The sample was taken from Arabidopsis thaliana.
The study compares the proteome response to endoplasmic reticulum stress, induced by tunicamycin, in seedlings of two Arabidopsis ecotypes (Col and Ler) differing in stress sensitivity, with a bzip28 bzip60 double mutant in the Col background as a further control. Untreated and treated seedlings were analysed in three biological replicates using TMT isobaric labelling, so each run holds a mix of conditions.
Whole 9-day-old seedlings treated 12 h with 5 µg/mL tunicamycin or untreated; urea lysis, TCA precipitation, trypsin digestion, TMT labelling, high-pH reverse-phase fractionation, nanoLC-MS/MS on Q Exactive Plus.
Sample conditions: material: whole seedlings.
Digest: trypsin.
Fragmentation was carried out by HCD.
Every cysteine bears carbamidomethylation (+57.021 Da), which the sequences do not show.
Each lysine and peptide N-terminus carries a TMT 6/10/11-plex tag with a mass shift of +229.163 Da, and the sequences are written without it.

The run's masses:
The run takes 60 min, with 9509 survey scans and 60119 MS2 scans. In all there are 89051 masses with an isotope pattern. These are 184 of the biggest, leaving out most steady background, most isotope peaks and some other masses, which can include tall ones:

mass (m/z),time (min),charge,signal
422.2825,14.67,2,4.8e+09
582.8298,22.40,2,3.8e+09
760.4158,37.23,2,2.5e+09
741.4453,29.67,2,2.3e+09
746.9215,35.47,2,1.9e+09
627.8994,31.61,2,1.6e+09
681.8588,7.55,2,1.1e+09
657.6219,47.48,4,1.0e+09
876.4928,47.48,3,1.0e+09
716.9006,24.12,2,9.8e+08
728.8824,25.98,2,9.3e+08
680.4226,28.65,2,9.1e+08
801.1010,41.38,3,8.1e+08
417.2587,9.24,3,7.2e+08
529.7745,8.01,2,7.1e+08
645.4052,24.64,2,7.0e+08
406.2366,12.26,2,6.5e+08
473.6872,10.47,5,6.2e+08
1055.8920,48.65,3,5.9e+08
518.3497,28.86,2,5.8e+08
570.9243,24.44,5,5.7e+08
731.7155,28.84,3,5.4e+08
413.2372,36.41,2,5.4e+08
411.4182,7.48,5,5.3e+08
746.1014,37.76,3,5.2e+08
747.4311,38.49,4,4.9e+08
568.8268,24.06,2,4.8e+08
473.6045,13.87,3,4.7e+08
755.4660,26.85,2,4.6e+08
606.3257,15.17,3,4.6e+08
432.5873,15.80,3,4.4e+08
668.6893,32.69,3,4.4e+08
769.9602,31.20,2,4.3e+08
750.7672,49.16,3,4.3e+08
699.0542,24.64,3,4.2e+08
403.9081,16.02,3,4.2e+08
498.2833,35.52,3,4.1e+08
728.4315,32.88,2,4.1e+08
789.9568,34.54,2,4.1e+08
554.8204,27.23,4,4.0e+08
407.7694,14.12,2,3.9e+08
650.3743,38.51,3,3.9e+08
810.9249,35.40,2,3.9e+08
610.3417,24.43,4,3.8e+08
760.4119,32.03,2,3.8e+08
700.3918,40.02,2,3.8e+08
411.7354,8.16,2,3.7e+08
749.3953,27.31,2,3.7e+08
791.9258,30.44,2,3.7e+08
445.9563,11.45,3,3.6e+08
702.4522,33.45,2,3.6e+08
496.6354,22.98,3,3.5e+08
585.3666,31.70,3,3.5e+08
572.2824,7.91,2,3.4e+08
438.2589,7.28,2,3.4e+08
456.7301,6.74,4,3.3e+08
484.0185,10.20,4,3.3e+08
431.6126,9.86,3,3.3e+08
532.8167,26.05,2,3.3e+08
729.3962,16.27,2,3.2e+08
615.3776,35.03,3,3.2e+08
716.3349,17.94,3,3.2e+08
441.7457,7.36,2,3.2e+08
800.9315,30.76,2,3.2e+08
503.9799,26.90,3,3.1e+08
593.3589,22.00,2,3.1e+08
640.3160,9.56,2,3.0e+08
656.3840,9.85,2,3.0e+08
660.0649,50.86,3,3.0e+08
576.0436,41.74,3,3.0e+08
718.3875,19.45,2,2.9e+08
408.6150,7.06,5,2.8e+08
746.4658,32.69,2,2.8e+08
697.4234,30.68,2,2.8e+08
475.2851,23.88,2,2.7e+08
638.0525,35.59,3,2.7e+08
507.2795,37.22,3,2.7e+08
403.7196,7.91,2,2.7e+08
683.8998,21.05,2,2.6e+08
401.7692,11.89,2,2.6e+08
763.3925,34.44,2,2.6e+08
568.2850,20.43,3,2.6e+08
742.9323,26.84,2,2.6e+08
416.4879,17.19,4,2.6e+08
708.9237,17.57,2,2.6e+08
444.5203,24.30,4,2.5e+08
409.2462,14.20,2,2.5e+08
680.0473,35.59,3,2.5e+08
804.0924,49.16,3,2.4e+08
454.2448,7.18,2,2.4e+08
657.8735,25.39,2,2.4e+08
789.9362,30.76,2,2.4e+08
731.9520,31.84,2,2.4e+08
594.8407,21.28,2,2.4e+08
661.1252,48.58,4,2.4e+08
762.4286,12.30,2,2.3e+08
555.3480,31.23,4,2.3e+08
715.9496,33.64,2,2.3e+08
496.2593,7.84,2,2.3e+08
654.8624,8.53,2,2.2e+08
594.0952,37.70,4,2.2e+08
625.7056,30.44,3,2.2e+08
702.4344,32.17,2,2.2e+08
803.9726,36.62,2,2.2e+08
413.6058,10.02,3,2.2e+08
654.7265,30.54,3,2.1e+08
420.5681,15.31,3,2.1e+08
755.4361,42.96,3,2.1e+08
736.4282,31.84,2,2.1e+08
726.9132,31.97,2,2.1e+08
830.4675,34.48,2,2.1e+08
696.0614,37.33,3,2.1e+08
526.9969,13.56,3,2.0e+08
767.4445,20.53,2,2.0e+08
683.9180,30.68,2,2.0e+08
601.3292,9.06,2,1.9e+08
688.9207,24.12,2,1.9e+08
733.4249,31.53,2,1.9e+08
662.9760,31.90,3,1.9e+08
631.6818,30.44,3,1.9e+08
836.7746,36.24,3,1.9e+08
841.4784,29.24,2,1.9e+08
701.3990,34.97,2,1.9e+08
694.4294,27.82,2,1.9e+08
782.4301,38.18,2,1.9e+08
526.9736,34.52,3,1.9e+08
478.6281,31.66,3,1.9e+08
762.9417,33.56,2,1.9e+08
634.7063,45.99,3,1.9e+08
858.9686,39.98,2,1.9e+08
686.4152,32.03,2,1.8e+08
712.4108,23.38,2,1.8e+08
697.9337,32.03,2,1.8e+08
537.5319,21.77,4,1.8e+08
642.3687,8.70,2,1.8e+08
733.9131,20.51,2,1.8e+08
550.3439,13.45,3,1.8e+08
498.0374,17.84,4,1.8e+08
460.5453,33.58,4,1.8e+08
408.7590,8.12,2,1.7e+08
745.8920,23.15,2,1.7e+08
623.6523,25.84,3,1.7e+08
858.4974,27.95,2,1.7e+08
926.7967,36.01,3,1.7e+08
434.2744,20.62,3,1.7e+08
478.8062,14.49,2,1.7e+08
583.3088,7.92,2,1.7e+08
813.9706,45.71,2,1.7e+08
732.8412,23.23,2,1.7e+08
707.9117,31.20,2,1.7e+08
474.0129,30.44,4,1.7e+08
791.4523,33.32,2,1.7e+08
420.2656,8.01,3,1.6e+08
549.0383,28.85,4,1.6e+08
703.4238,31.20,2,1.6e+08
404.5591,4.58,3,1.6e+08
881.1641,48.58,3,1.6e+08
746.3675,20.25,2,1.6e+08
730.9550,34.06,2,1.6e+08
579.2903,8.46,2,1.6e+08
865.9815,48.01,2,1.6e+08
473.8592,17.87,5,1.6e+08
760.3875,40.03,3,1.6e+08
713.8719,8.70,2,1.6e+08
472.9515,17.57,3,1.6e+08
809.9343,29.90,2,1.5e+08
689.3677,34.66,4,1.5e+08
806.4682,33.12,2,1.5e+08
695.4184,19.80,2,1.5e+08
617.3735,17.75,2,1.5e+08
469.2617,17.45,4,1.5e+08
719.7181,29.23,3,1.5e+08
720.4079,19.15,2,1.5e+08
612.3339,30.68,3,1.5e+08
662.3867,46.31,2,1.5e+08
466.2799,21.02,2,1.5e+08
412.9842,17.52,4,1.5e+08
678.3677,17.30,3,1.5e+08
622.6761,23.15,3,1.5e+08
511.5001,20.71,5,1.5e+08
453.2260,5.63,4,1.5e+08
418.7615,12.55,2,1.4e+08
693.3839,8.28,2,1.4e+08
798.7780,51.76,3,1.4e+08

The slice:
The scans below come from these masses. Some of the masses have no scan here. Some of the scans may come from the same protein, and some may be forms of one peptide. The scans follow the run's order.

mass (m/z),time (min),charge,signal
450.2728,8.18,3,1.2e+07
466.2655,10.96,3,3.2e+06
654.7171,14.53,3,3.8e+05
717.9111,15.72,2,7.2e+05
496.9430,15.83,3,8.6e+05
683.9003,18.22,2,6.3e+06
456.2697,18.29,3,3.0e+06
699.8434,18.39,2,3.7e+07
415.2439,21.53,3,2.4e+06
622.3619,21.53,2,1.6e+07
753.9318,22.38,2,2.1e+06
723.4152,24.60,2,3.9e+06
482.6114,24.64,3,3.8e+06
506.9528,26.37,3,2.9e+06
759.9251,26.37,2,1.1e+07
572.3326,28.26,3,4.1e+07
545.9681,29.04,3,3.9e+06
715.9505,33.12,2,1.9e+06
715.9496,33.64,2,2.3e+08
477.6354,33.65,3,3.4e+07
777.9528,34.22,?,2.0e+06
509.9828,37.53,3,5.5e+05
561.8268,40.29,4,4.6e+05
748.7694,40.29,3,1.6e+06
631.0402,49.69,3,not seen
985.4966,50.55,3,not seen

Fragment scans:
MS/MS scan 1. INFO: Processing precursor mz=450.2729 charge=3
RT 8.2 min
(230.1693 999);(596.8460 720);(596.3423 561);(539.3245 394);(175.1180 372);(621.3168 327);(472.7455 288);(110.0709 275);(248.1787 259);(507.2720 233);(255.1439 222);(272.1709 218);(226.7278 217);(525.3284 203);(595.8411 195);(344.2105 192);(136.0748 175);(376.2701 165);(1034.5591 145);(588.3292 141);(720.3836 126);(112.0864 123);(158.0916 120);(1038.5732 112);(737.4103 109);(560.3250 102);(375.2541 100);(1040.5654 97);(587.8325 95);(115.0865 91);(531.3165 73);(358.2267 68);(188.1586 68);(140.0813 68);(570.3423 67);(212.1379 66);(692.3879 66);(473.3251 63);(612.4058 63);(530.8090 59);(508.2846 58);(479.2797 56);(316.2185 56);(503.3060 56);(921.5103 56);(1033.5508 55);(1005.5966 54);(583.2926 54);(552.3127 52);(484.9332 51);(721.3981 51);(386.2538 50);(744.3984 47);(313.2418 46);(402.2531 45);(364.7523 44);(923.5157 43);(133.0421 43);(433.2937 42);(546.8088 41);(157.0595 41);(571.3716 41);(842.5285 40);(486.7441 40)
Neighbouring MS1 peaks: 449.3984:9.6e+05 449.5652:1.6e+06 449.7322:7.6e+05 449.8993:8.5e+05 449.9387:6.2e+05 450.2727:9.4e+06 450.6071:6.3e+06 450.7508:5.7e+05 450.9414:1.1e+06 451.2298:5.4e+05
Hits:
1) NYNVKPR (confidence 99%)
From: Alpha-glucan water dikinase 1, chloroplastic (GWD1, Q9SAC6) (or a close relative)
Assigned peaks: intact tag = 230.1693; b5^2 = 539.3245; y1 = 175.1180; b3 = 621.3168; b2 = 507.2720; y2-NH3 = 255.1439; y2 = 272.1709; b1 = 344.2105; Y immonium = 136.0748; b4 = 720.3836; R-NH3 immonium = 112.0864; y1-NH3 = 158.0916; b5-NH3^2 iso1 = 531.3165; a4 = 692.3879; y3-NH3 = 612.4058; b5-NH3^2 = 530.8090; a2 = 479.2797; a1 = 316.2185; y6^2 = 503.3060; y6 = 1005.5966; b4 iso1 = 721.3981; y4^2 = 364.7523; NVK internal = 571.3716; y5 = 842.5285

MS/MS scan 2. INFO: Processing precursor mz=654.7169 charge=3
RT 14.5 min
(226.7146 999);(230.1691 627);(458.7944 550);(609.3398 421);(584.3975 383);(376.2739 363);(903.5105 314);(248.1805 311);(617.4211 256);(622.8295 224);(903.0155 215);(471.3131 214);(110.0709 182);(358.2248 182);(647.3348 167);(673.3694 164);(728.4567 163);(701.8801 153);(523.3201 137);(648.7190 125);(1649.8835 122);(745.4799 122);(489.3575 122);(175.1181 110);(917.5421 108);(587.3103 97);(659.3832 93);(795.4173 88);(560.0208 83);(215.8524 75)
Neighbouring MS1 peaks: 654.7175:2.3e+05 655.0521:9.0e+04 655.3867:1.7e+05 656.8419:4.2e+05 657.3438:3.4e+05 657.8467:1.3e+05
Hits:
1) KTLDEGDQGALK (confidence 99%)
From: Alpha-glucan water dikinase 1, chloroplastic (GWD1, Q9SAC6)
Assigned peaks: intact tag = 230.1691; b4^2 = 458.7944; b7^2 = 609.3398; y1 = 376.2739; y4 = 617.4211; b8^2 = 673.3694; y5-NH3 = 728.4567; b9^2 = 701.8801; b5^2 = 523.3201; parent-H2O^3 = 648.7190; y5 = 745.4799; y2 = 489.3575

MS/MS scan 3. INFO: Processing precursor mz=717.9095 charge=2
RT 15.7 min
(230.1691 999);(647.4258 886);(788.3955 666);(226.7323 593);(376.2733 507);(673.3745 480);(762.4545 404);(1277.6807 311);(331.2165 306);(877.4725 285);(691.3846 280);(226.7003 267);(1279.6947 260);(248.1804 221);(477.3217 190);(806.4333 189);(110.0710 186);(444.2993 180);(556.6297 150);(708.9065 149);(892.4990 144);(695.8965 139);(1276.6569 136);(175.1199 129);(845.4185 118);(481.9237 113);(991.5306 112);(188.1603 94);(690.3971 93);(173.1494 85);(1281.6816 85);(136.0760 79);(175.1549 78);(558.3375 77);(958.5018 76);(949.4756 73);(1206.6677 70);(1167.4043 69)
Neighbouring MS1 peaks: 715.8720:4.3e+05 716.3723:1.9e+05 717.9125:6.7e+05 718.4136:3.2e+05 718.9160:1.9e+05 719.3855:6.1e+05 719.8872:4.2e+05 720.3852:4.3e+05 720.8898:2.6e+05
Hits:
1) TLNDN(deam)GITK (confidence 99%)
From: Alpha-glucan water dikinase 1, chloroplastic (GWD1, Q9SAC6)
Assigned peaks: intact tag = 230.1691; y4 = 647.4258; b5 = 788.3955; y1 = 376.2733; b4 = 673.3745; y5 = 762.4545; b1 = 331.2165; y6 = 877.4725; y2 = 477.3217; b2 = 444.2993; parent-H2O^2 = 708.9065; b6 = 845.4185; y7 = 991.5306; b3 = 558.3375; b7 = 958.5018

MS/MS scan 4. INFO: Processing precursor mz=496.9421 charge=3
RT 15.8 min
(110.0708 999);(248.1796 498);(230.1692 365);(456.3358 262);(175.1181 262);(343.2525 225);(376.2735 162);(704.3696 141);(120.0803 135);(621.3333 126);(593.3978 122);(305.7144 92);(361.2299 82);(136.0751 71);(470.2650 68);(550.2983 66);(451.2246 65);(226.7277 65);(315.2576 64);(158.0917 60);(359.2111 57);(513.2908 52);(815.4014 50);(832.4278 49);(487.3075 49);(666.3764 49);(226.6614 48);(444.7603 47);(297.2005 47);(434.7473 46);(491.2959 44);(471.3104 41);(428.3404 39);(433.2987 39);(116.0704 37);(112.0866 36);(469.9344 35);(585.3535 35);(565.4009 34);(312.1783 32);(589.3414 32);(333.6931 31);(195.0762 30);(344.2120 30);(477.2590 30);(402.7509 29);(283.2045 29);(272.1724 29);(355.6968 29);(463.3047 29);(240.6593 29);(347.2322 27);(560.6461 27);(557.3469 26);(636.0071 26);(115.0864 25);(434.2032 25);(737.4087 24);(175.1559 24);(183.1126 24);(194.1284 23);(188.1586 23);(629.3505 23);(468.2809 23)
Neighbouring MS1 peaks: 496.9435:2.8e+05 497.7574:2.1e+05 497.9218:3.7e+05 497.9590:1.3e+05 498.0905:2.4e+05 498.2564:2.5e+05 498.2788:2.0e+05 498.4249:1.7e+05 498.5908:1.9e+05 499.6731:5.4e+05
Hits:
1) LIHQM(ox)AVFER (confidence 99%)
From: N-acetyltransferase domain-containing protein (AXX17_At2g35940, A0A178VXI7) (or a close relative)
Assigned peaks: H immonium = 110.0708; intact tag = 230.1692; b2 = 456.3358; y1 = 175.1181; b1 = 343.2525; y6-CH4SO = 704.3696; F immonium = 120.0803; y5 = 621.3333; b3 = 593.3978; b4^2 = 361.2299; b6^2 = 470.2650; y4 = 550.2983; y3 = 451.2246; a1 = 315.2576; y1-NH3 = 158.0917; y7-CH4SO = 832.4278; b3^2 = 297.2005; b5^2 = 434.7473; a2 = 428.3404; R-NH3 immonium = 112.0866; a3 = 565.4009; y3-NH3 = 434.2032

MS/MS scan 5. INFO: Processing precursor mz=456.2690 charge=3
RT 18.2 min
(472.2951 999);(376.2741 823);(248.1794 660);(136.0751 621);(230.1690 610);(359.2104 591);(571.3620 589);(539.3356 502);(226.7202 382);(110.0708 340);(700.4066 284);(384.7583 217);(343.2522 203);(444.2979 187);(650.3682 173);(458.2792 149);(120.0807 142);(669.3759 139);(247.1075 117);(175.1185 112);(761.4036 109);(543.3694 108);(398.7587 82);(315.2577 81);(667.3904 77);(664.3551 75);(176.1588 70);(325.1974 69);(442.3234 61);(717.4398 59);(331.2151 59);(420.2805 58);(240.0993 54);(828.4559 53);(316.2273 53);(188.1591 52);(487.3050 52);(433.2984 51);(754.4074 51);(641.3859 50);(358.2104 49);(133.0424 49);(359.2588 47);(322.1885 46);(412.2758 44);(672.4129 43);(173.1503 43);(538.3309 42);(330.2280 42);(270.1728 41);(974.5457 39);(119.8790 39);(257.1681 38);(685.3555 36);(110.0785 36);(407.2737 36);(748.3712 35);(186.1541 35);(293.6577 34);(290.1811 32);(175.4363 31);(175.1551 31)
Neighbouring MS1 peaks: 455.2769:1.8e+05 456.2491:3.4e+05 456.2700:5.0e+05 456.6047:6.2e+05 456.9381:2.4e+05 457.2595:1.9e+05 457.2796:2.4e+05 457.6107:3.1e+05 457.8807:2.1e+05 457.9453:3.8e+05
Hits:
1) ELVEQYK (confidence 99%)
From: Pyruvate, phosphate dikinase 1, chloroplastic (PPDK, O23404)
Assigned peaks: b2 = 472.2951; y1 = 376.2741; Y immonium = 136.0751; intact tag = 230.1690; b1 = 359.2104; b3 = 571.3620; y2 = 539.3356; b4 = 700.4066; a2 = 444.2979; y3-NH3 = 650.3682; a3 = 543.3694; y3 = 667.3904; a1 = 331.2151; b5 = 828.4559; a4 = 672.4129; y2^2 = 270.1728

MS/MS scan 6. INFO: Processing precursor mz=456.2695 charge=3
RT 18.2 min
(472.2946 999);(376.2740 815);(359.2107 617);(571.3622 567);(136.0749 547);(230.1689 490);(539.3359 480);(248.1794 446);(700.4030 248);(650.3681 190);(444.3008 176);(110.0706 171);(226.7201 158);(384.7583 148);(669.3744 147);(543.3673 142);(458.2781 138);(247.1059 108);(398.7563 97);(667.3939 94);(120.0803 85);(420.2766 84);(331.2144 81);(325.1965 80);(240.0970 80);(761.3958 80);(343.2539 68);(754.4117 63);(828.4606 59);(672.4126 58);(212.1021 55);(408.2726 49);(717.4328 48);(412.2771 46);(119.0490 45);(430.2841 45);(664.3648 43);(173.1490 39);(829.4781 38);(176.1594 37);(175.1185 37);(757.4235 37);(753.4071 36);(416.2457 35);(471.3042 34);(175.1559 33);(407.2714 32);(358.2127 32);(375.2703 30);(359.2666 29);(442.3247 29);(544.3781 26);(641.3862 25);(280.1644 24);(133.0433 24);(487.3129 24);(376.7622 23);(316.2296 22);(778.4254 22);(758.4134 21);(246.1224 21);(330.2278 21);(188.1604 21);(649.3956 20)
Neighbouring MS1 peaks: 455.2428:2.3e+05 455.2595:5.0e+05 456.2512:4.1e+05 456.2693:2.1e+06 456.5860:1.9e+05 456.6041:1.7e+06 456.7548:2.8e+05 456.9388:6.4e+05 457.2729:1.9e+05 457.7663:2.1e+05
Same precursor as scan 5 and at about the same time. Shared peaks include scan 5's b1, b2, b3, b4, b5, y1, y2 and y3.
Hits:
1) ELVEQYK (confidence 99%)
From: Pyruvate, phosphate dikinase 1, chloroplastic (PPDK, O23404)
Assigned peaks: b2 = 472.2946; y1 = 376.2740; b1 = 359.2107; b3 = 571.3622; Y immonium = 136.0749; intact tag = 230.1689; y2 = 539.3359; b4 = 700.4030; y3-NH3 = 650.3681; a2 = 444.3008; a3 = 543.3673; y3 = 667.3939; a1 = 331.2144; b5 = 828.4606; a4 = 672.4126; b5 iso1 = 829.4781; a3 iso1 = 544.3781; y4-H2O = 778.4254

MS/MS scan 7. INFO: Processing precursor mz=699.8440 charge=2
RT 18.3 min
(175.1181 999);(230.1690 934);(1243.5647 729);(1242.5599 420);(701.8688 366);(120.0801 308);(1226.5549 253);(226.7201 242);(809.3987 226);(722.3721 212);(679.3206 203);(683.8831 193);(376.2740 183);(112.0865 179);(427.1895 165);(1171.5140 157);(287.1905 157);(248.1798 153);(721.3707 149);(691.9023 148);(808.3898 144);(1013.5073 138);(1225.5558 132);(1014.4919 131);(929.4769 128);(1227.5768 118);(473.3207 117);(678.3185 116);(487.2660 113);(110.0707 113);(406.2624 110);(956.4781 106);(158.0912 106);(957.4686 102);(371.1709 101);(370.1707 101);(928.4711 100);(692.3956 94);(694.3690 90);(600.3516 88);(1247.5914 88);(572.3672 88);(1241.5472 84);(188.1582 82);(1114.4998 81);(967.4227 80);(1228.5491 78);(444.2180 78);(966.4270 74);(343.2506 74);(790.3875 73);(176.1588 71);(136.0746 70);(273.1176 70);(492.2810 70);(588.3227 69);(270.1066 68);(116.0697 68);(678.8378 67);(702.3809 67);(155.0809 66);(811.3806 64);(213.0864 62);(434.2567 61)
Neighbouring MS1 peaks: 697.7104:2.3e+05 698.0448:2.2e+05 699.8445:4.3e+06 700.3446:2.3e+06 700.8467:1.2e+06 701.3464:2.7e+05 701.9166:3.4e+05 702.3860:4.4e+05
Hits:
1) GFGTESFGPDR (confidence 99%)
From: Pyruvate dehydrogenase E1 component subunit alpha-1, mitochondrial (E1 ALPHA, P52901)
Assigned peaks: y1 = 175.1181; intact tag = 230.1690; F immonium = 120.0801; R-NH3 immonium = 112.0865; y4-NH3 = 427.1895; b1 = 287.1905; b5 = 721.3707; y6 = 678.3185; a2 = 406.2624; y1-NH3 = 158.0912; y3-NH3 = 370.1707; y4 = 444.2180; b6-H2O = 790.3875; y2-NH3 = 273.1176; GPD internal = 270.1066; b2 = 434.2567

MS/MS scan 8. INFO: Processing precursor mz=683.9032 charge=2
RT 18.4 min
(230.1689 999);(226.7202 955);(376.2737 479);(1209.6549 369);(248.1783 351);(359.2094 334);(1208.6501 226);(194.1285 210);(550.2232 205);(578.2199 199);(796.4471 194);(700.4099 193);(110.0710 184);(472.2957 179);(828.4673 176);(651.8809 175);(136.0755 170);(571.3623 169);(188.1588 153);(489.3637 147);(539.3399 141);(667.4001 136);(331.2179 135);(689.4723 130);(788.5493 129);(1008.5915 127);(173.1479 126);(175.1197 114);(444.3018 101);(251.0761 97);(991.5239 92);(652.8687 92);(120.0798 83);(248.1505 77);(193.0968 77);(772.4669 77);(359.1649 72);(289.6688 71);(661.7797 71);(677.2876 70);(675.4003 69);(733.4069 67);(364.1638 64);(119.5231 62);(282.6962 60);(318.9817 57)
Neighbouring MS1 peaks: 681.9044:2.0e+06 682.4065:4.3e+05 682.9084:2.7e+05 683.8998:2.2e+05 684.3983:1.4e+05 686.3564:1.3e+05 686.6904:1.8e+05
Same neutral mass as scan 6, in a different charge state and at about the same time. Recurring here: that scan's b1, b2, b3, b4, b5, y1, y2 and y3.
Hits:
1) ELVEQYK (confidence 99%)
From: Pyruvate, phosphate dikinase 1, chloroplastic (PPDK, O23404)
Assigned peaks: intact tag = 230.1689; y1 = 376.2737; b1 = 359.2094; y4 = 796.4471; b4 = 700.4099; b2 = 472.2957; b5 = 828.4673; Y immonium = 136.0755; b3 = 571.3623; y2 = 539.3399; y3 = 667.4001; a1 = 331.2179; y6 = 1008.5915; a2 = 444.3018; b6 = 991.5239; parent-NH3^2 = 675.4003

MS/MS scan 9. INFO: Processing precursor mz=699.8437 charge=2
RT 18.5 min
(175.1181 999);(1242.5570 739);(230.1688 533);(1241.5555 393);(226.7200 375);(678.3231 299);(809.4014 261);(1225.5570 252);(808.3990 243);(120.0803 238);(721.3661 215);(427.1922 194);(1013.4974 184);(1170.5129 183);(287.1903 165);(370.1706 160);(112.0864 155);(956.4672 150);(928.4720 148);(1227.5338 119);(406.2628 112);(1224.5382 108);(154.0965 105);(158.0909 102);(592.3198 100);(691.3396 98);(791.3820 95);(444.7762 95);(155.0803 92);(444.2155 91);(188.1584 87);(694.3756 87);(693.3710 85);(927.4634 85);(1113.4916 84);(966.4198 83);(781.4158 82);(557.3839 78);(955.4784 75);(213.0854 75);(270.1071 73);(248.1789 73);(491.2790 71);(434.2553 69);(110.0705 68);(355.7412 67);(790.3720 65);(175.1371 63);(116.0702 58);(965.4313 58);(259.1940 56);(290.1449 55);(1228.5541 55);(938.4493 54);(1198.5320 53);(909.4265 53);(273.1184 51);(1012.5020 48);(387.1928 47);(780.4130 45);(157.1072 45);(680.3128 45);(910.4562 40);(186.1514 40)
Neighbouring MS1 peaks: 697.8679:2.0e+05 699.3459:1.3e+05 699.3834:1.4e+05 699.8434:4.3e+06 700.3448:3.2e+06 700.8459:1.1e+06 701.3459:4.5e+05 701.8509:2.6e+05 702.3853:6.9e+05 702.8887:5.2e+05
Same precursor as scan 7 and at about the same time. The peaks in common include scan 7's b1, b2, b5, y1, y4 and y6.
Hits:
1) GFGTESFGPDR (confidence 99%)
From: Pyruvate dehydrogenase E1 component subunit alpha-1, mitochondrial (E1 ALPHA, P52901)
Assigned peaks: y1 = 175.1181; intact tag = 230.1688; y6 = 678.3231; b6 = 808.3990; F immonium = 120.0803; b5 = 721.3661; y4-NH3 = 427.1922; b1 = 287.1903; y3-NH3 = 370.1706; R-NH3 immonium = 112.0864; a2 = 406.2628; b10 = 1224.5382; y1-NH3 = 158.0909; b4 = 592.3198; parent-NH3^2 = 691.3396; GP internal = 155.0803; y4 = 444.2155; a5 = 693.3710; a7 = 927.4634; b7 = 955.4784; PD internal = 213.0854; GPD internal = 270.1071; b3 = 491.2790; b2 = 434.2553; b6-H2O = 790.3720; y9 = 965.4313; a1 = 259.1940; y2 = 290.1449; y2-NH3 = 273.1184; b8 = 1012.5020; y3 = 387.1928; a6 = 780.4130; y1-H2O = 157.1072

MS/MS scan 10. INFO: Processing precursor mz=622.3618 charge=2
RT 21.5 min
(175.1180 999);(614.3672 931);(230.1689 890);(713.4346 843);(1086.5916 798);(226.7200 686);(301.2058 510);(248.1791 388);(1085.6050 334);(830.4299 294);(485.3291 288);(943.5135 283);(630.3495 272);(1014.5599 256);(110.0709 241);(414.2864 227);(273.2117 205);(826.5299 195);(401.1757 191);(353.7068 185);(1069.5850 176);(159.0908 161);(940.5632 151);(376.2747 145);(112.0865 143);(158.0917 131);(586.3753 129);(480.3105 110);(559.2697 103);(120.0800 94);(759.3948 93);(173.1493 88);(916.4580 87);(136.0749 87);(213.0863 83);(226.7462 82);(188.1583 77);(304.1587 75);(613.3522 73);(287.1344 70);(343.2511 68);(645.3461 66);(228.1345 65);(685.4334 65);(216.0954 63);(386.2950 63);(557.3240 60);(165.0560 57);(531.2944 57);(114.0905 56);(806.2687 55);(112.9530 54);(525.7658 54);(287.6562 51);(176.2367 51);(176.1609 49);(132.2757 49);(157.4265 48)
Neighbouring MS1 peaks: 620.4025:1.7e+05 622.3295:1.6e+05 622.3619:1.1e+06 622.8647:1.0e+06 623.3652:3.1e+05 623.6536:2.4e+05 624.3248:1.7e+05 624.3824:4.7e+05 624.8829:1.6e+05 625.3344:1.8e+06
Hits:
1) ALAEVINER (confidence 99%)
From: Uncharacterized protein At4g13200, chloroplastic (At4g13200, Q8LDV3)
Assigned peaks: y1 = 175.1180; b4 = 614.3672; intact tag = 230.1689; b5 = 713.4346; b1 = 301.2058; y7 = 830.4299; b3 = 485.3291; y8 = 943.5135; y5 = 630.3495; b2 = 414.2864; a1 = 273.2117; b6 = 826.5299; y3-NH3 = 401.1757; b8 = 1069.5850; b7 = 940.5632; R-NH3 immonium = 112.0865; y1-NH3 = 158.0917; a4 = 586.3753; y6 = 759.3948; y2 = 304.1587; parent-H2O^2 = 613.3522; y2-NH3 = 287.1344; IN internal = 228.1345; a5 = 685.4334; a2 = 386.2950; y4 = 531.2944

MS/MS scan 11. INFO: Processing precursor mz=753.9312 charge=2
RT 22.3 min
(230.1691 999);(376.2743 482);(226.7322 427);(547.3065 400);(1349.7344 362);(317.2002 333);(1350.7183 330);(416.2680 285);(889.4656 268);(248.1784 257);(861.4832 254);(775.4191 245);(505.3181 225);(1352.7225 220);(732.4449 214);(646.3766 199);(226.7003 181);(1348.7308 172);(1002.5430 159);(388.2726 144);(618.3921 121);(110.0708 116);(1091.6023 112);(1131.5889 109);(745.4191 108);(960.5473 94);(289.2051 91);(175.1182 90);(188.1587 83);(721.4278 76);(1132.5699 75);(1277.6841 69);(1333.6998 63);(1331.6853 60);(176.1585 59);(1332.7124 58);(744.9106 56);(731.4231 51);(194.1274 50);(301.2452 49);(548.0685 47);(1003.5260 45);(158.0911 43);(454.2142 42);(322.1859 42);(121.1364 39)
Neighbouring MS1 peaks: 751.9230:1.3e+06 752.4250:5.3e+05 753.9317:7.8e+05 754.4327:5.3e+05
Hits:
1) SVMVENIEK (confidence 99%)
From: Vesicle-associated membrane protein 714 (VAMP714, Q9FMR5)
Assigned peaks: intact tag = 230.1691; y1 = 376.2743; b3 = 547.3065; b1 = 317.2002; b2 = 416.2680; b6 = 889.4656; y5 = 861.4832; b5 = 775.4191; y2 = 505.3181; y4 = 732.4449; b4 = 646.3766; b7 = 1002.5430; a2 = 388.2726; y3 = 618.3921; y7 = 1091.6023; b8 = 1131.5889; parent-NH3^2 = 745.4191; y6 = 960.5473; a1 = 289.2051

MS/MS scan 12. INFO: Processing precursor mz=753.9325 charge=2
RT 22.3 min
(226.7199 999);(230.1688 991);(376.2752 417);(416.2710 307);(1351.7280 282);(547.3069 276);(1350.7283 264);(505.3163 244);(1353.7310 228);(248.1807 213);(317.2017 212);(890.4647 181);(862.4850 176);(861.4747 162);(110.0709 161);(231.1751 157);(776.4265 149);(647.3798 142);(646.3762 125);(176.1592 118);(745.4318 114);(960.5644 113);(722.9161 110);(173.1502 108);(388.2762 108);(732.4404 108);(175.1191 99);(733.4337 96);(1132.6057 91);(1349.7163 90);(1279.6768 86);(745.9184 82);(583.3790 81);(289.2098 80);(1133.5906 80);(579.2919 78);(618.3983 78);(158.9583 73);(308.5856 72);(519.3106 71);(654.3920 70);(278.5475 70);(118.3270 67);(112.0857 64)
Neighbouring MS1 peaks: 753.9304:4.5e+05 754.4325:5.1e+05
The same precursor as scan 11 and at about the same time. The peaks in common include that scan's b3, b4, y1, y2, y3, y4, y5 and y6.
Hits:
1) SVMVENIEK (confidence 99%)
From: Vesicle-associated membrane protein 714 (VAMP714, Q9FMR5)
Assigned peaks: intact tag = 230.1688; y1 = 376.2752; b2 = 416.2710; b3 = 547.3069; y2 = 505.3163; b1 = 317.2017; y5 iso1 = 862.4850; y5 = 861.4747; intact tag iso1 = 231.1751; b4 = 646.3762; parent-NH3^2 = 745.4318; y6 = 960.5644; a2 = 388.2762; y4 = 732.4404; y4 iso1 = 733.4337; a1 = 289.2098; y3 = 618.3983; a3 = 519.3106

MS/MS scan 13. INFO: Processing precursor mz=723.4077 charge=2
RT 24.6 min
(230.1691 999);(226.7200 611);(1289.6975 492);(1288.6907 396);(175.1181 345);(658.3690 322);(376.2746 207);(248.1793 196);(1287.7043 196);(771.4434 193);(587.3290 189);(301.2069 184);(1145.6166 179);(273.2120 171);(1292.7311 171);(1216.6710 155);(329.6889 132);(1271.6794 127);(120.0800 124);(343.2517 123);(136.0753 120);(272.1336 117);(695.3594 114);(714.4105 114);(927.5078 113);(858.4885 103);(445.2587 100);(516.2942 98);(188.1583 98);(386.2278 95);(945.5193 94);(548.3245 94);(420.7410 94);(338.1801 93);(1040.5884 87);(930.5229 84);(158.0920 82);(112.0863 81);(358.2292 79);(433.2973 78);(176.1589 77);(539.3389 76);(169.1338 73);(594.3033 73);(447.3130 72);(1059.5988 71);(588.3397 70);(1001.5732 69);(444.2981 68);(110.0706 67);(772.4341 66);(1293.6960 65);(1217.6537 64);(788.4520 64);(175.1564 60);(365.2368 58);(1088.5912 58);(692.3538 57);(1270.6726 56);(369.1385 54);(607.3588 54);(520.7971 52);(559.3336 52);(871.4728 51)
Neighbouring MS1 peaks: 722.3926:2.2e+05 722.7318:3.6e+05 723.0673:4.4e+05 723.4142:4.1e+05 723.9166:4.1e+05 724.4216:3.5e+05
Hits:
1) AGSAAALSSLVNR (confidence 90%)
From: Alpha-glucan water dikinase 1, chloroplastic (GWD1, Q9SAC6)
Assigned peaks: intact tag = 230.1691; y1 = 175.1181; b6 = 658.3690; b7 = 771.4434; b5 = 587.3290; b1 = 301.2069; y12 = 1145.6166; a1 = 273.2120; y6-NH3^2 = 329.6889; b12 = 1271.6794; y2-NH3 = 272.1336; parent-H2O^2 = 714.4105; b9-H2O = 927.5078; b8 = 858.4885; b3 = 445.2587; b4 = 516.2942; y7-NH3^2 = 386.2278; b9 = 945.5193; y6^2 = 338.1801; b10-H2O = 1040.5884; y9 = 930.5229; y1-NH3 = 158.0920; R-NH3 immonium = 112.0863; b2 = 358.2292; y5 = 588.3397; y10 = 1001.5732; b7 iso1 = 772.4341; y7 = 788.4520; y11 = 1088.5912; a5 = 559.3336

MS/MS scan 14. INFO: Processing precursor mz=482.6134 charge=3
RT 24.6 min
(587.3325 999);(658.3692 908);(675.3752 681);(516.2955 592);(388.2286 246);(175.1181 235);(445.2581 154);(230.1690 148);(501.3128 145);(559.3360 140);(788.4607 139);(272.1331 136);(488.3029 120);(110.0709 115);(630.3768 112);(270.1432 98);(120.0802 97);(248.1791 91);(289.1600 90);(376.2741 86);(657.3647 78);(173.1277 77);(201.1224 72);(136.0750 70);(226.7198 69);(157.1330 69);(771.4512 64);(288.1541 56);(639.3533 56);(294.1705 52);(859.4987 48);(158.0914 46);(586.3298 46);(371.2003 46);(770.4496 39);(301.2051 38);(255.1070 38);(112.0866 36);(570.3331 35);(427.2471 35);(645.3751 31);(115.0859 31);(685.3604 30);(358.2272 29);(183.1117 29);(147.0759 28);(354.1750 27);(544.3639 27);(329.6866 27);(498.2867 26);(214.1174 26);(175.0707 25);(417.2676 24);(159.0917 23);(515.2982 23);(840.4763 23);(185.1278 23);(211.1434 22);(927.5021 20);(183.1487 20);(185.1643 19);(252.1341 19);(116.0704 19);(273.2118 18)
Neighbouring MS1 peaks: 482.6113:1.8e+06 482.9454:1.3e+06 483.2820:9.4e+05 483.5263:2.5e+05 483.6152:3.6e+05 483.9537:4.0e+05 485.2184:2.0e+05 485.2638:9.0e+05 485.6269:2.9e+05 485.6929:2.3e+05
The same neutral mass as scan 13, at another charge and at about the same time. Shared peaks include that scan's b2, b3, b4, b5, b6, b7, y1 and y7.
Hits:
1) AGSAAALSSLVNR (confidence 99%)
From: Alpha-glucan water dikinase 1, chloroplastic (GWD1, Q9SAC6)
Assigned peaks: b5 = 587.3325; b6 = 658.3692; y6 = 675.3752; b4 = 516.2955; y3 = 388.2286; y1 = 175.1181; b3 = 445.2581; intact tag = 230.1690; y4 = 501.3128; a5 = 559.3360; y7 = 788.4607; y2-NH3 = 272.1331; a4 = 488.3029; a6 = 630.3768; LSS-H2O internal = 270.1432; y2 = 289.1600; y6-H2O = 657.3647; LS-CO internal = 173.1277; LS internal = 201.1224; AL-CO internal = 157.1330; b7 = 771.4512; LSS internal = 288.1541; y8 = 859.4987; y1-NH3 = 158.0914; y3-NH3 = 371.2003; y7-H2O = 770.4496; b1 = 301.2051; R-NH3 immonium = 112.0866; y5-H2O = 570.3331; b3-H2O = 427.2471; b2 = 358.2272; LS-H2O internal = 183.1117; SS-CO internal = 147.0759; b4-H2O = 498.2867; VN internal = 214.1174; SS internal = 175.0707; a3 = 417.2676; b8-H2O = 840.4763; AL internal = 185.1278; b9-H2O = 927.5021; a1 = 273.2118

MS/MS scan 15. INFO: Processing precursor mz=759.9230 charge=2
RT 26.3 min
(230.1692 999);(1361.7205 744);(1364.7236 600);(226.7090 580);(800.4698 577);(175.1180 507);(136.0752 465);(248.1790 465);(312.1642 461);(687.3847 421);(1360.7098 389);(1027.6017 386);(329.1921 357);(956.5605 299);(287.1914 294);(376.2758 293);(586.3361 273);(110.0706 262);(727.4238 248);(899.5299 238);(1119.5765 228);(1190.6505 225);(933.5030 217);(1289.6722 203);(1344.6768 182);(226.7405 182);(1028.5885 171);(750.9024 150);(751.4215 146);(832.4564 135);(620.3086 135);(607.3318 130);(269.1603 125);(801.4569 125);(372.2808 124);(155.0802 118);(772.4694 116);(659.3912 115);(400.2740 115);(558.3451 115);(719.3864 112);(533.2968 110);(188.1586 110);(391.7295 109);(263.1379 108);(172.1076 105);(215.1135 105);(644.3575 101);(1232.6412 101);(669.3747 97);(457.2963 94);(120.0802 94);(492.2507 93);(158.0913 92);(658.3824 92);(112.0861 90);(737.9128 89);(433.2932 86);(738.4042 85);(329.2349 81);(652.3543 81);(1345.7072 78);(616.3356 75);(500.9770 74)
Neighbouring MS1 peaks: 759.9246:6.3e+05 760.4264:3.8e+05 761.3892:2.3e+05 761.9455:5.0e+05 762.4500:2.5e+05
Hits:
1) GLGETLVGAYPGR (confidence 99%)
From: Alpha-glucan water dikinase 1, chloroplastic (GWD1, Q9SAC6) (or a close relative)
Assigned peaks: intact tag = 230.1692; b6 = 800.4698; y1 = 175.1180; Y immonium = 136.0752; y3-NH3 = 312.1642; b5 = 687.3847; b9 = 1027.6017; y3 = 329.1921; b8 = 956.5605; b1 = 287.1914; b4 = 586.3361; b7 = 899.5299; y11 = 1119.5765; b10 = 1190.6505; y9 = 933.5030; b9 iso1 = 1028.5885; parent-H2O^2 = 750.9024; parent-NH3^2 = 751.4215; y8 = 832.4564; y6 = 620.3086; a2 = 372.2808; PG internal = 155.0802; a6 = 772.4694; a5 = 659.3912; b2 = 400.2740; a4 = 558.3451; y7 = 719.3864; y2-NH3 = 215.1135; y12 = 1232.6412; b5-H2O = 669.3747; b3 = 457.2963; y4 = 492.2507; y1-NH3 = 158.0913; R-NH3 immonium = 112.0861

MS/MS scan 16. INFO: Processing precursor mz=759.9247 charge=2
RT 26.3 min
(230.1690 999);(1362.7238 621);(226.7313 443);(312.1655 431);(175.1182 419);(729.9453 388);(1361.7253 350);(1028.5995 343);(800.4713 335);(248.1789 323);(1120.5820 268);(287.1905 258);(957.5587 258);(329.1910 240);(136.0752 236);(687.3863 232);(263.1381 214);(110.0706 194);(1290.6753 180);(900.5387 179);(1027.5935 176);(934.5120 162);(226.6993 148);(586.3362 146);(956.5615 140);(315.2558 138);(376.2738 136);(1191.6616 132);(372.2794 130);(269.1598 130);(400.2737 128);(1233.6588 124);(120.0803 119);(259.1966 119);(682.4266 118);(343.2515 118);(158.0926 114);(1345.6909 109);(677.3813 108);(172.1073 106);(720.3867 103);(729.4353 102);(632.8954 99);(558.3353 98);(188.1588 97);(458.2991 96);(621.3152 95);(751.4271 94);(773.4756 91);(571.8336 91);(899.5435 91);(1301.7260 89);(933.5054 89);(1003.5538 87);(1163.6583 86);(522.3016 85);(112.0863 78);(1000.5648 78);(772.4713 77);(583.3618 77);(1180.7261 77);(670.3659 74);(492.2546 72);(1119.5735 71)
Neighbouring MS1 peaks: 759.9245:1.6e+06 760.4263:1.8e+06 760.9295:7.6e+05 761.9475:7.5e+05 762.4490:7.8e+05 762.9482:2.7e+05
Same precursor as scan 15 and at about the same time. Shared peaks include scan 15's b7, b8, b9, y1, y3, y4, y9 and y11.
Hits:
1) GLGETLVGAYPGR (confidence 99%)
From: Alpha-glucan water dikinase 1, chloroplastic (GWD1, Q9SAC6) (or a close relative)
Assigned peaks: intact tag = 230.1690; y3-NH3 = 312.1655; y1 = 175.1182; b6 = 800.4713; b1 = 287.1905; y3 = 329.1910; Y immonium = 136.0752; b5 = 687.3863; b9 = 1027.5935; b4 = 586.3362; b8 = 956.5615; a2 = 372.2794; b2 = 400.2737; a1 = 259.1966; y1-NH3 = 158.0926; a4 = 558.3353; b7 = 899.5435; y9 = 933.5054; R-NH3 immonium = 112.0863; a6 = 772.4713; y4 = 492.2546; y11 = 1119.5735

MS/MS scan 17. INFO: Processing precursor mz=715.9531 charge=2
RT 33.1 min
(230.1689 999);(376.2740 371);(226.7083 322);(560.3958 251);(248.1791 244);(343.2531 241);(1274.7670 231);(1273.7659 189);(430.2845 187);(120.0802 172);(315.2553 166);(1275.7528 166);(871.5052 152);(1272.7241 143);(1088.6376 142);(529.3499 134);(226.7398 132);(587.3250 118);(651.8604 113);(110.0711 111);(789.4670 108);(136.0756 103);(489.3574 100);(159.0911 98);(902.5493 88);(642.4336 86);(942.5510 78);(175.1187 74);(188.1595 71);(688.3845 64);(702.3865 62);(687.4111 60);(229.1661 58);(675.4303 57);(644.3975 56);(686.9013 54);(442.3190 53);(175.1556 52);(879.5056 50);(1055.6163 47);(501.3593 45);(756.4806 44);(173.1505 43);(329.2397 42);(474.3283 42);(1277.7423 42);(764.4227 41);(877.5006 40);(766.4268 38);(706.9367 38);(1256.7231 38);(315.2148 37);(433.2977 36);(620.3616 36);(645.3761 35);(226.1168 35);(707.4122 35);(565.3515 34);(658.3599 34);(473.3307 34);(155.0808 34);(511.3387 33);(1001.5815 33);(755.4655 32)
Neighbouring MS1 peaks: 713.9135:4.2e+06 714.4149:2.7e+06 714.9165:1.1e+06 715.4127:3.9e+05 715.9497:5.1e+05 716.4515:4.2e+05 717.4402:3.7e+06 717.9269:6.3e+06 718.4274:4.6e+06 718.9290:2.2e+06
Hits:
1) ISVLNDALK (confidence 99%)
From: Small ribosomal subunit protein uS8z/uS8w (RPS15AA, P42798)
Assigned peaks: intact tag = 230.1689; y1 = 376.2740; y3 = 560.3958; b1 = 343.2531; b2 = 430.2845; a1 = 315.2553; b6 = 871.5052; y8 = 1088.6376; b3 = 529.3499; y5 = 789.4670; y2 = 489.3574; y6 = 902.5493; b4 = 642.4336; b7 = 942.5510; y4 = 675.4303; b8 = 1055.6163; a3 = 501.3593; b5 = 756.4806; parent-H2O^2 = 706.9367; b3-H2O = 511.3387

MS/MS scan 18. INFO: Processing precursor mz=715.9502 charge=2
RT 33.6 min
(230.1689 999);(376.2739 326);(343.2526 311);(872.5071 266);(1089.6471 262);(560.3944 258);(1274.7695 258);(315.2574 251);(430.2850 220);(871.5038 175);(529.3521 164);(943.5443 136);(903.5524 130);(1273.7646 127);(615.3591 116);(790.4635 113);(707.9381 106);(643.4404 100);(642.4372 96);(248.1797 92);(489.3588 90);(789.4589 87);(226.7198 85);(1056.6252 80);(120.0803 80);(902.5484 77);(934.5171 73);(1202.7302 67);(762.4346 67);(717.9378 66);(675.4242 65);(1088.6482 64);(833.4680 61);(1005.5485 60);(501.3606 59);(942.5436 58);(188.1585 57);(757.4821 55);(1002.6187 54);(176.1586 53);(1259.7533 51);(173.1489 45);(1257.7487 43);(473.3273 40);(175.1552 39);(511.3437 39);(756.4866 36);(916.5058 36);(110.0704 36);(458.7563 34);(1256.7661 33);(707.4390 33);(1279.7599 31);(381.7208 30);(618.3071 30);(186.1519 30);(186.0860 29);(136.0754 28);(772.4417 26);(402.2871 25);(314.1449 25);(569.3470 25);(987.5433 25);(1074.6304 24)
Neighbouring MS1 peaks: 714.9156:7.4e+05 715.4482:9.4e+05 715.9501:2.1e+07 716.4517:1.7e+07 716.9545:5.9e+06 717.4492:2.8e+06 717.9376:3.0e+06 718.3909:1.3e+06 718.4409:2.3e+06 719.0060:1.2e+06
The same precursor as scan 17 and at about the same time. Recurring here: that scan's b7, y1, y2, y3, y4, y5, y6 and y8.
Hits:
1) ISVLNDALK (confidence 99%)
From: Small ribosomal subunit protein uS8z/uS8w (RPS15AA, P42798)
Assigned peaks: intact tag = 230.1689; y1 = 376.2739; b1 = 343.2526; y3 = 560.3944; a1 = 315.2574; b2 = 430.2850; b6 = 871.5038; b3 = 529.3521; b4 = 642.4372; y2 = 489.3588; y5 = 789.4589; y6 = 902.5484; y4 = 675.4242; y8 = 1088.6482; a3 = 501.3606; b7 = 942.5436; b3-H2O = 511.3437; b5 = 756.4866; parent-NH3^2 = 707.4390; y5-NH3 = 772.4417; a2 = 402.2871

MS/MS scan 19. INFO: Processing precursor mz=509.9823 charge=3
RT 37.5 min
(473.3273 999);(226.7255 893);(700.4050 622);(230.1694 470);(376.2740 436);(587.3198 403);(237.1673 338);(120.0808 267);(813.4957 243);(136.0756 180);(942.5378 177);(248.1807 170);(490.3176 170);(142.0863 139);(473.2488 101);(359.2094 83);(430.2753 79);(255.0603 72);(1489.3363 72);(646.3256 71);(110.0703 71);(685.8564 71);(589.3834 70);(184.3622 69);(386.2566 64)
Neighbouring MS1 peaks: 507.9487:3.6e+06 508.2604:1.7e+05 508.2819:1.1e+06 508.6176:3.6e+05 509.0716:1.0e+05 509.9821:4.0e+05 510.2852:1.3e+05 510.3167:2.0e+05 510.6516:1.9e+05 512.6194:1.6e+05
Hits:
1) EVELLELPK (confidence 99%)
From: Callose synthase 12 (CALS12, Q9ZT82)
Assigned peaks: y2 = 473.3273; b4 = 700.4050; intact tag = 230.1694; y1 = 376.2740; b3 = 587.3198; y2^2 = 237.1673; b5 = 813.4957; b6 = 942.5378; b1 = 359.2094

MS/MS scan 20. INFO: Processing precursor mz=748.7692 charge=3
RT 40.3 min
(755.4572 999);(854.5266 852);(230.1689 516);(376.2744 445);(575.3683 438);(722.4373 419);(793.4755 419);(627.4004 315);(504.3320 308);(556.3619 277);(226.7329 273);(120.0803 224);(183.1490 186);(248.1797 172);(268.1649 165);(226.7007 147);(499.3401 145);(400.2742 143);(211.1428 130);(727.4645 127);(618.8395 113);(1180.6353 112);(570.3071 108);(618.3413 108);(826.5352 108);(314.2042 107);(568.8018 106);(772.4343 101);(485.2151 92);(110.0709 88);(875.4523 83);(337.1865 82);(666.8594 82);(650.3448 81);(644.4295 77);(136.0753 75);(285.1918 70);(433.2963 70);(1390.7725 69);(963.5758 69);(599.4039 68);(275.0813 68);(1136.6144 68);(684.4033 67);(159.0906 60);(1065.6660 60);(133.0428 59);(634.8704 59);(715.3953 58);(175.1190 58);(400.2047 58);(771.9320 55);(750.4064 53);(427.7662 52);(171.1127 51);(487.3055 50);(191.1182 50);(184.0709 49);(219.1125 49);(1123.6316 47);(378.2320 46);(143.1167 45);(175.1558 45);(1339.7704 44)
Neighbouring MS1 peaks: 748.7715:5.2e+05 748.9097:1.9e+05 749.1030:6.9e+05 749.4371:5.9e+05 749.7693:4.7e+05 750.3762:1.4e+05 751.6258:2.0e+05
Hits:
1) GIVGAQVPLGCGIAFAQK (confidence 99%)
From: Pyruvate dehydrogenase E1 component subunit alpha-1, mitochondrial (E1 ALPHA, P52901)
Assigned peaks: b6 = 755.4572; b7 = 854.5266; intact tag = 230.1689; y1 = 376.2744; y3 = 575.3683; y4 = 722.4373; y5 = 793.4755; b5 = 627.4004; y2 = 504.3320; b4 = 556.3619; F immonium = 120.0803; PL-CO internal = 183.1490; PLG internal = 268.1649; b3 = 499.3401; b2 = 400.2742; PL internal = 211.1428; a6 = 727.4645; y9 = 1180.6353; a7 = 826.5352; PLGCG internal = 485.2151; y11 = 1390.7725; y7 = 963.5758; a5 = 599.4039; GCG internal = 275.0813; C(cam) immonium = 133.0428; LG internal = 171.1127; y2-NH3 = 487.3055; AF-CO internal = 191.1182; AF internal = 219.1125; LG-CO internal = 143.1167

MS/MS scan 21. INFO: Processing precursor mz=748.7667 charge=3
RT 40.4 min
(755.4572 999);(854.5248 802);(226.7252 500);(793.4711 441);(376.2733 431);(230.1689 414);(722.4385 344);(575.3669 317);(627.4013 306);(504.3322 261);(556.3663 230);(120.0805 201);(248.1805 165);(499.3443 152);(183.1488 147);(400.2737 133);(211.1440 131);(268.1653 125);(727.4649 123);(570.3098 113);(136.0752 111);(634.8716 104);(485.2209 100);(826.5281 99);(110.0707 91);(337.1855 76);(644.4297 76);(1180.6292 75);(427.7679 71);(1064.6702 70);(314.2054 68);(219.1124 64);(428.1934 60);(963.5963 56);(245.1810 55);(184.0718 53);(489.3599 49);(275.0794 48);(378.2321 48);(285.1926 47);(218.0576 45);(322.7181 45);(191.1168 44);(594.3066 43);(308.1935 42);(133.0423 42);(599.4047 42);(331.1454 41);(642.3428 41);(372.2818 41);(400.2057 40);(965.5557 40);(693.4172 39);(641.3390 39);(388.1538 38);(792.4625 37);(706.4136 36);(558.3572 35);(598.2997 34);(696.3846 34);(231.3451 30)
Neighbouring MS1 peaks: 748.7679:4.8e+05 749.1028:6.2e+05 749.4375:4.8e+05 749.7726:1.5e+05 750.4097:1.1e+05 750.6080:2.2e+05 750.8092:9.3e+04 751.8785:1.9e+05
Same precursor as scan 20 and at about the same time. Shared peaks include that scan's b6, b7, y1, y2, y3, y4, y5 and y9.
Hits:
1) GIVGAQVPLGCGIAFAQK (confidence 99%)
From: Pyruvate dehydrogenase E1 component subunit alpha-1, mitochondrial (E1 ALPHA, P52901)
Assigned peaks: b6 = 755.4572; b7 = 854.5248; y5 = 793.4711; y1 = 376.2733; intact tag = 230.1689; y4 = 722.4385; y3 = 575.3669; b5 = 627.4013; y2 = 504.3322; b4 = 556.3663; F immonium = 120.0805; b3 = 499.3443; PL-CO internal = 183.1488; b2 = 400.2737; PL internal = 211.1440; PLG internal = 268.1653; a6 = 727.4649; PLGCG internal = 485.2209; a7 = 826.5281; y9 = 1180.6292; b9 = 1064.6702; AF internal = 219.1124; PLGC internal = 428.1934; GCG internal = 275.0794; GC internal = 218.0576; AF-CO internal = 191.1168; C(cam) immonium = 133.0423; a5 = 599.4047; LGC internal = 331.1454; a2 = 372.2818; PLGCGI internal = 598.2997

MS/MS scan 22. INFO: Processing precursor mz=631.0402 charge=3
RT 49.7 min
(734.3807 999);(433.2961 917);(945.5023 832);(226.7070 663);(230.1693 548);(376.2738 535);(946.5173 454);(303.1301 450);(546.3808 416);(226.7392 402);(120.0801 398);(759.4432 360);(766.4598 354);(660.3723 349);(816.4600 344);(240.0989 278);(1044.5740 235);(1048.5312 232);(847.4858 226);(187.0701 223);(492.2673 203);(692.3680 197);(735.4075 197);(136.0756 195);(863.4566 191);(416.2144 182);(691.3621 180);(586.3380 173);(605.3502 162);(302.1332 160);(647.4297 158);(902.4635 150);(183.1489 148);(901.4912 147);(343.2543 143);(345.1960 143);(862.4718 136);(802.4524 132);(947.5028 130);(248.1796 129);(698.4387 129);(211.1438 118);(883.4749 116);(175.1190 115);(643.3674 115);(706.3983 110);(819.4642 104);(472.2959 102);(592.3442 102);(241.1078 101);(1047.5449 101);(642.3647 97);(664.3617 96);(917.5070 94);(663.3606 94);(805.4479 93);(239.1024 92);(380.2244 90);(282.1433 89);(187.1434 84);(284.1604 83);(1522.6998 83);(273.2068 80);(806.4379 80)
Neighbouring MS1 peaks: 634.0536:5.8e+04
Hits:
1) IESTVGEVLSTIGK (confidence 99%)
From: Uncharacterized protein At4g13200, chloroplastic (At4g13200, Q8LDV3)
Assigned peaks: y2 = 433.2961; b7 = 945.5023; intact tag = 230.1693; y1 = 376.2738; b7 iso1 = 946.5173; y3 = 546.3808; b5 = 759.4432; b4 = 660.3723; b6 = 816.4600; b8 = 1044.5740; y4 = 647.4297; b1 = 343.2543; b2 = 472.2959; b4-H2O = 642.3647; a7 = 917.5070

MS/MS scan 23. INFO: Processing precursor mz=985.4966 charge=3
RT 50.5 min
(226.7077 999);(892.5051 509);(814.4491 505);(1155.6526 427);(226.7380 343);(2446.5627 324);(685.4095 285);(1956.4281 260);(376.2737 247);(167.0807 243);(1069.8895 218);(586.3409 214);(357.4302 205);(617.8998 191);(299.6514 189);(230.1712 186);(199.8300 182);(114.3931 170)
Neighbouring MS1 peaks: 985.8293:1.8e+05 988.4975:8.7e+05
Hits:
1) ENIVEILDPSLCGDYDPNSAFK (confidence 90%)
From: non-specific serine/threonine protein kinase (At1g51790, A0A178WLG7)
Assigned peaks: y6 = 892.5051; b5 = 814.4491; b8 = 1155.6526; b4 = 685.4095; y1 = 376.2737; b3 = 586.3409; intact tag = 230.1712

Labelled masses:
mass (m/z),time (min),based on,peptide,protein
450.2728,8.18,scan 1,NYNVKPR,GWD1 (or a close relative)
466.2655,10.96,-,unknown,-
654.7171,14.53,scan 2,KTLDEGDQGALK,GWD1
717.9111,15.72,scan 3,TLNDN(deam)GITK,GWD1
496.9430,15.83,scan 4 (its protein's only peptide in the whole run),LIHQM(ox)AVFER,N-acetyltransferase domain-containing protein (A0A178VXI7) (or a close relative) (rests on one peptide)
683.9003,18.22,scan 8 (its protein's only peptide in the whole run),ELVEQYK,PPDK (rests on one peptide)
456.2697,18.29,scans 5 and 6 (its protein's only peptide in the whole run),ELVEQYK,PPDK (rests on one peptide)
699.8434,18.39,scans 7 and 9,GFGTESFGPDR,E1 ALPHA
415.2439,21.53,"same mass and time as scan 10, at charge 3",ALAEVINER,At4g13200
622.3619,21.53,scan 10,ALAEVINER,At4g13200
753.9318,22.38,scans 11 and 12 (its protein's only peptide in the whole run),SVMVENIEK,VAMP714 (rests on one peptide)
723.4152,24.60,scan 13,AGSAAALSSLVNR,GWD1
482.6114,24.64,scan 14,AGSAAALSSLVNR,GWD1
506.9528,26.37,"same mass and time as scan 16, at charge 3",GLGETLVGAYPGR,GWD1 (or a close relative)
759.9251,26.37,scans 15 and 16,GLGETLVGAYPGR,GWD1 (or a close relative)
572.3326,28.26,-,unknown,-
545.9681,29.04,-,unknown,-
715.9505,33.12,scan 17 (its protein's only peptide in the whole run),ISVLNDALK,RPS15AA (rests on one peptide)
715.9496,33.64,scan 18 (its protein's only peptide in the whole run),ISVLNDALK,RPS15AA (rests on one peptide)
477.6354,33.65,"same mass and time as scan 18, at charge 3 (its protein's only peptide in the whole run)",ISVLNDALK,RPS15AA (rests on one peptide)
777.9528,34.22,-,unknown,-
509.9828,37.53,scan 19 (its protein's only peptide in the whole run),EVELLELPK,CALS12 (rests on one peptide)
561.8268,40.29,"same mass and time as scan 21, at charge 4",GIVGAQVPLGCGIAFAQK,E1 ALPHA
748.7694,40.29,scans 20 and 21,GIVGAQVPLGCGIAFAQK,E1 ALPHA
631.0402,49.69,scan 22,IESTVGEVLSTIGK,At4g13200
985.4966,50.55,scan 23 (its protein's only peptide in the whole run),ENIVEILDPSLCGDYDPNSAFK,non-specific serine/threonine protein kinase (A0A178WLG7) (rests on one peptide)

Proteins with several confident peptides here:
- Scans 1, 2, 3, 13, 14, 15 and 16: 5 peptides of Alpha-glucan water dikinase 1, chloroplastic (GWD1, Q9SAC6). These scans cover residues 554-560, 662-670, 917-929, 1145-1156 and 1266-1278 of its 1399 residues. 2 of the peptides could also come from a close relative.
- Scans 7, 9, 20 and 21: 2 peptides of Pyruvate dehydrogenase E1 component subunit alpha-1, mitochondrial (E1 ALPHA, P52901). These scans cover residues 165-182 and 371-381 of its 389 residues.
- Scans 10 and 22: 2 peptides of Uncharacterized protein At4g13200, chloroplastic (At4g13200, Q8LDV3). These scans cover residues 81-103 of its 185 residues.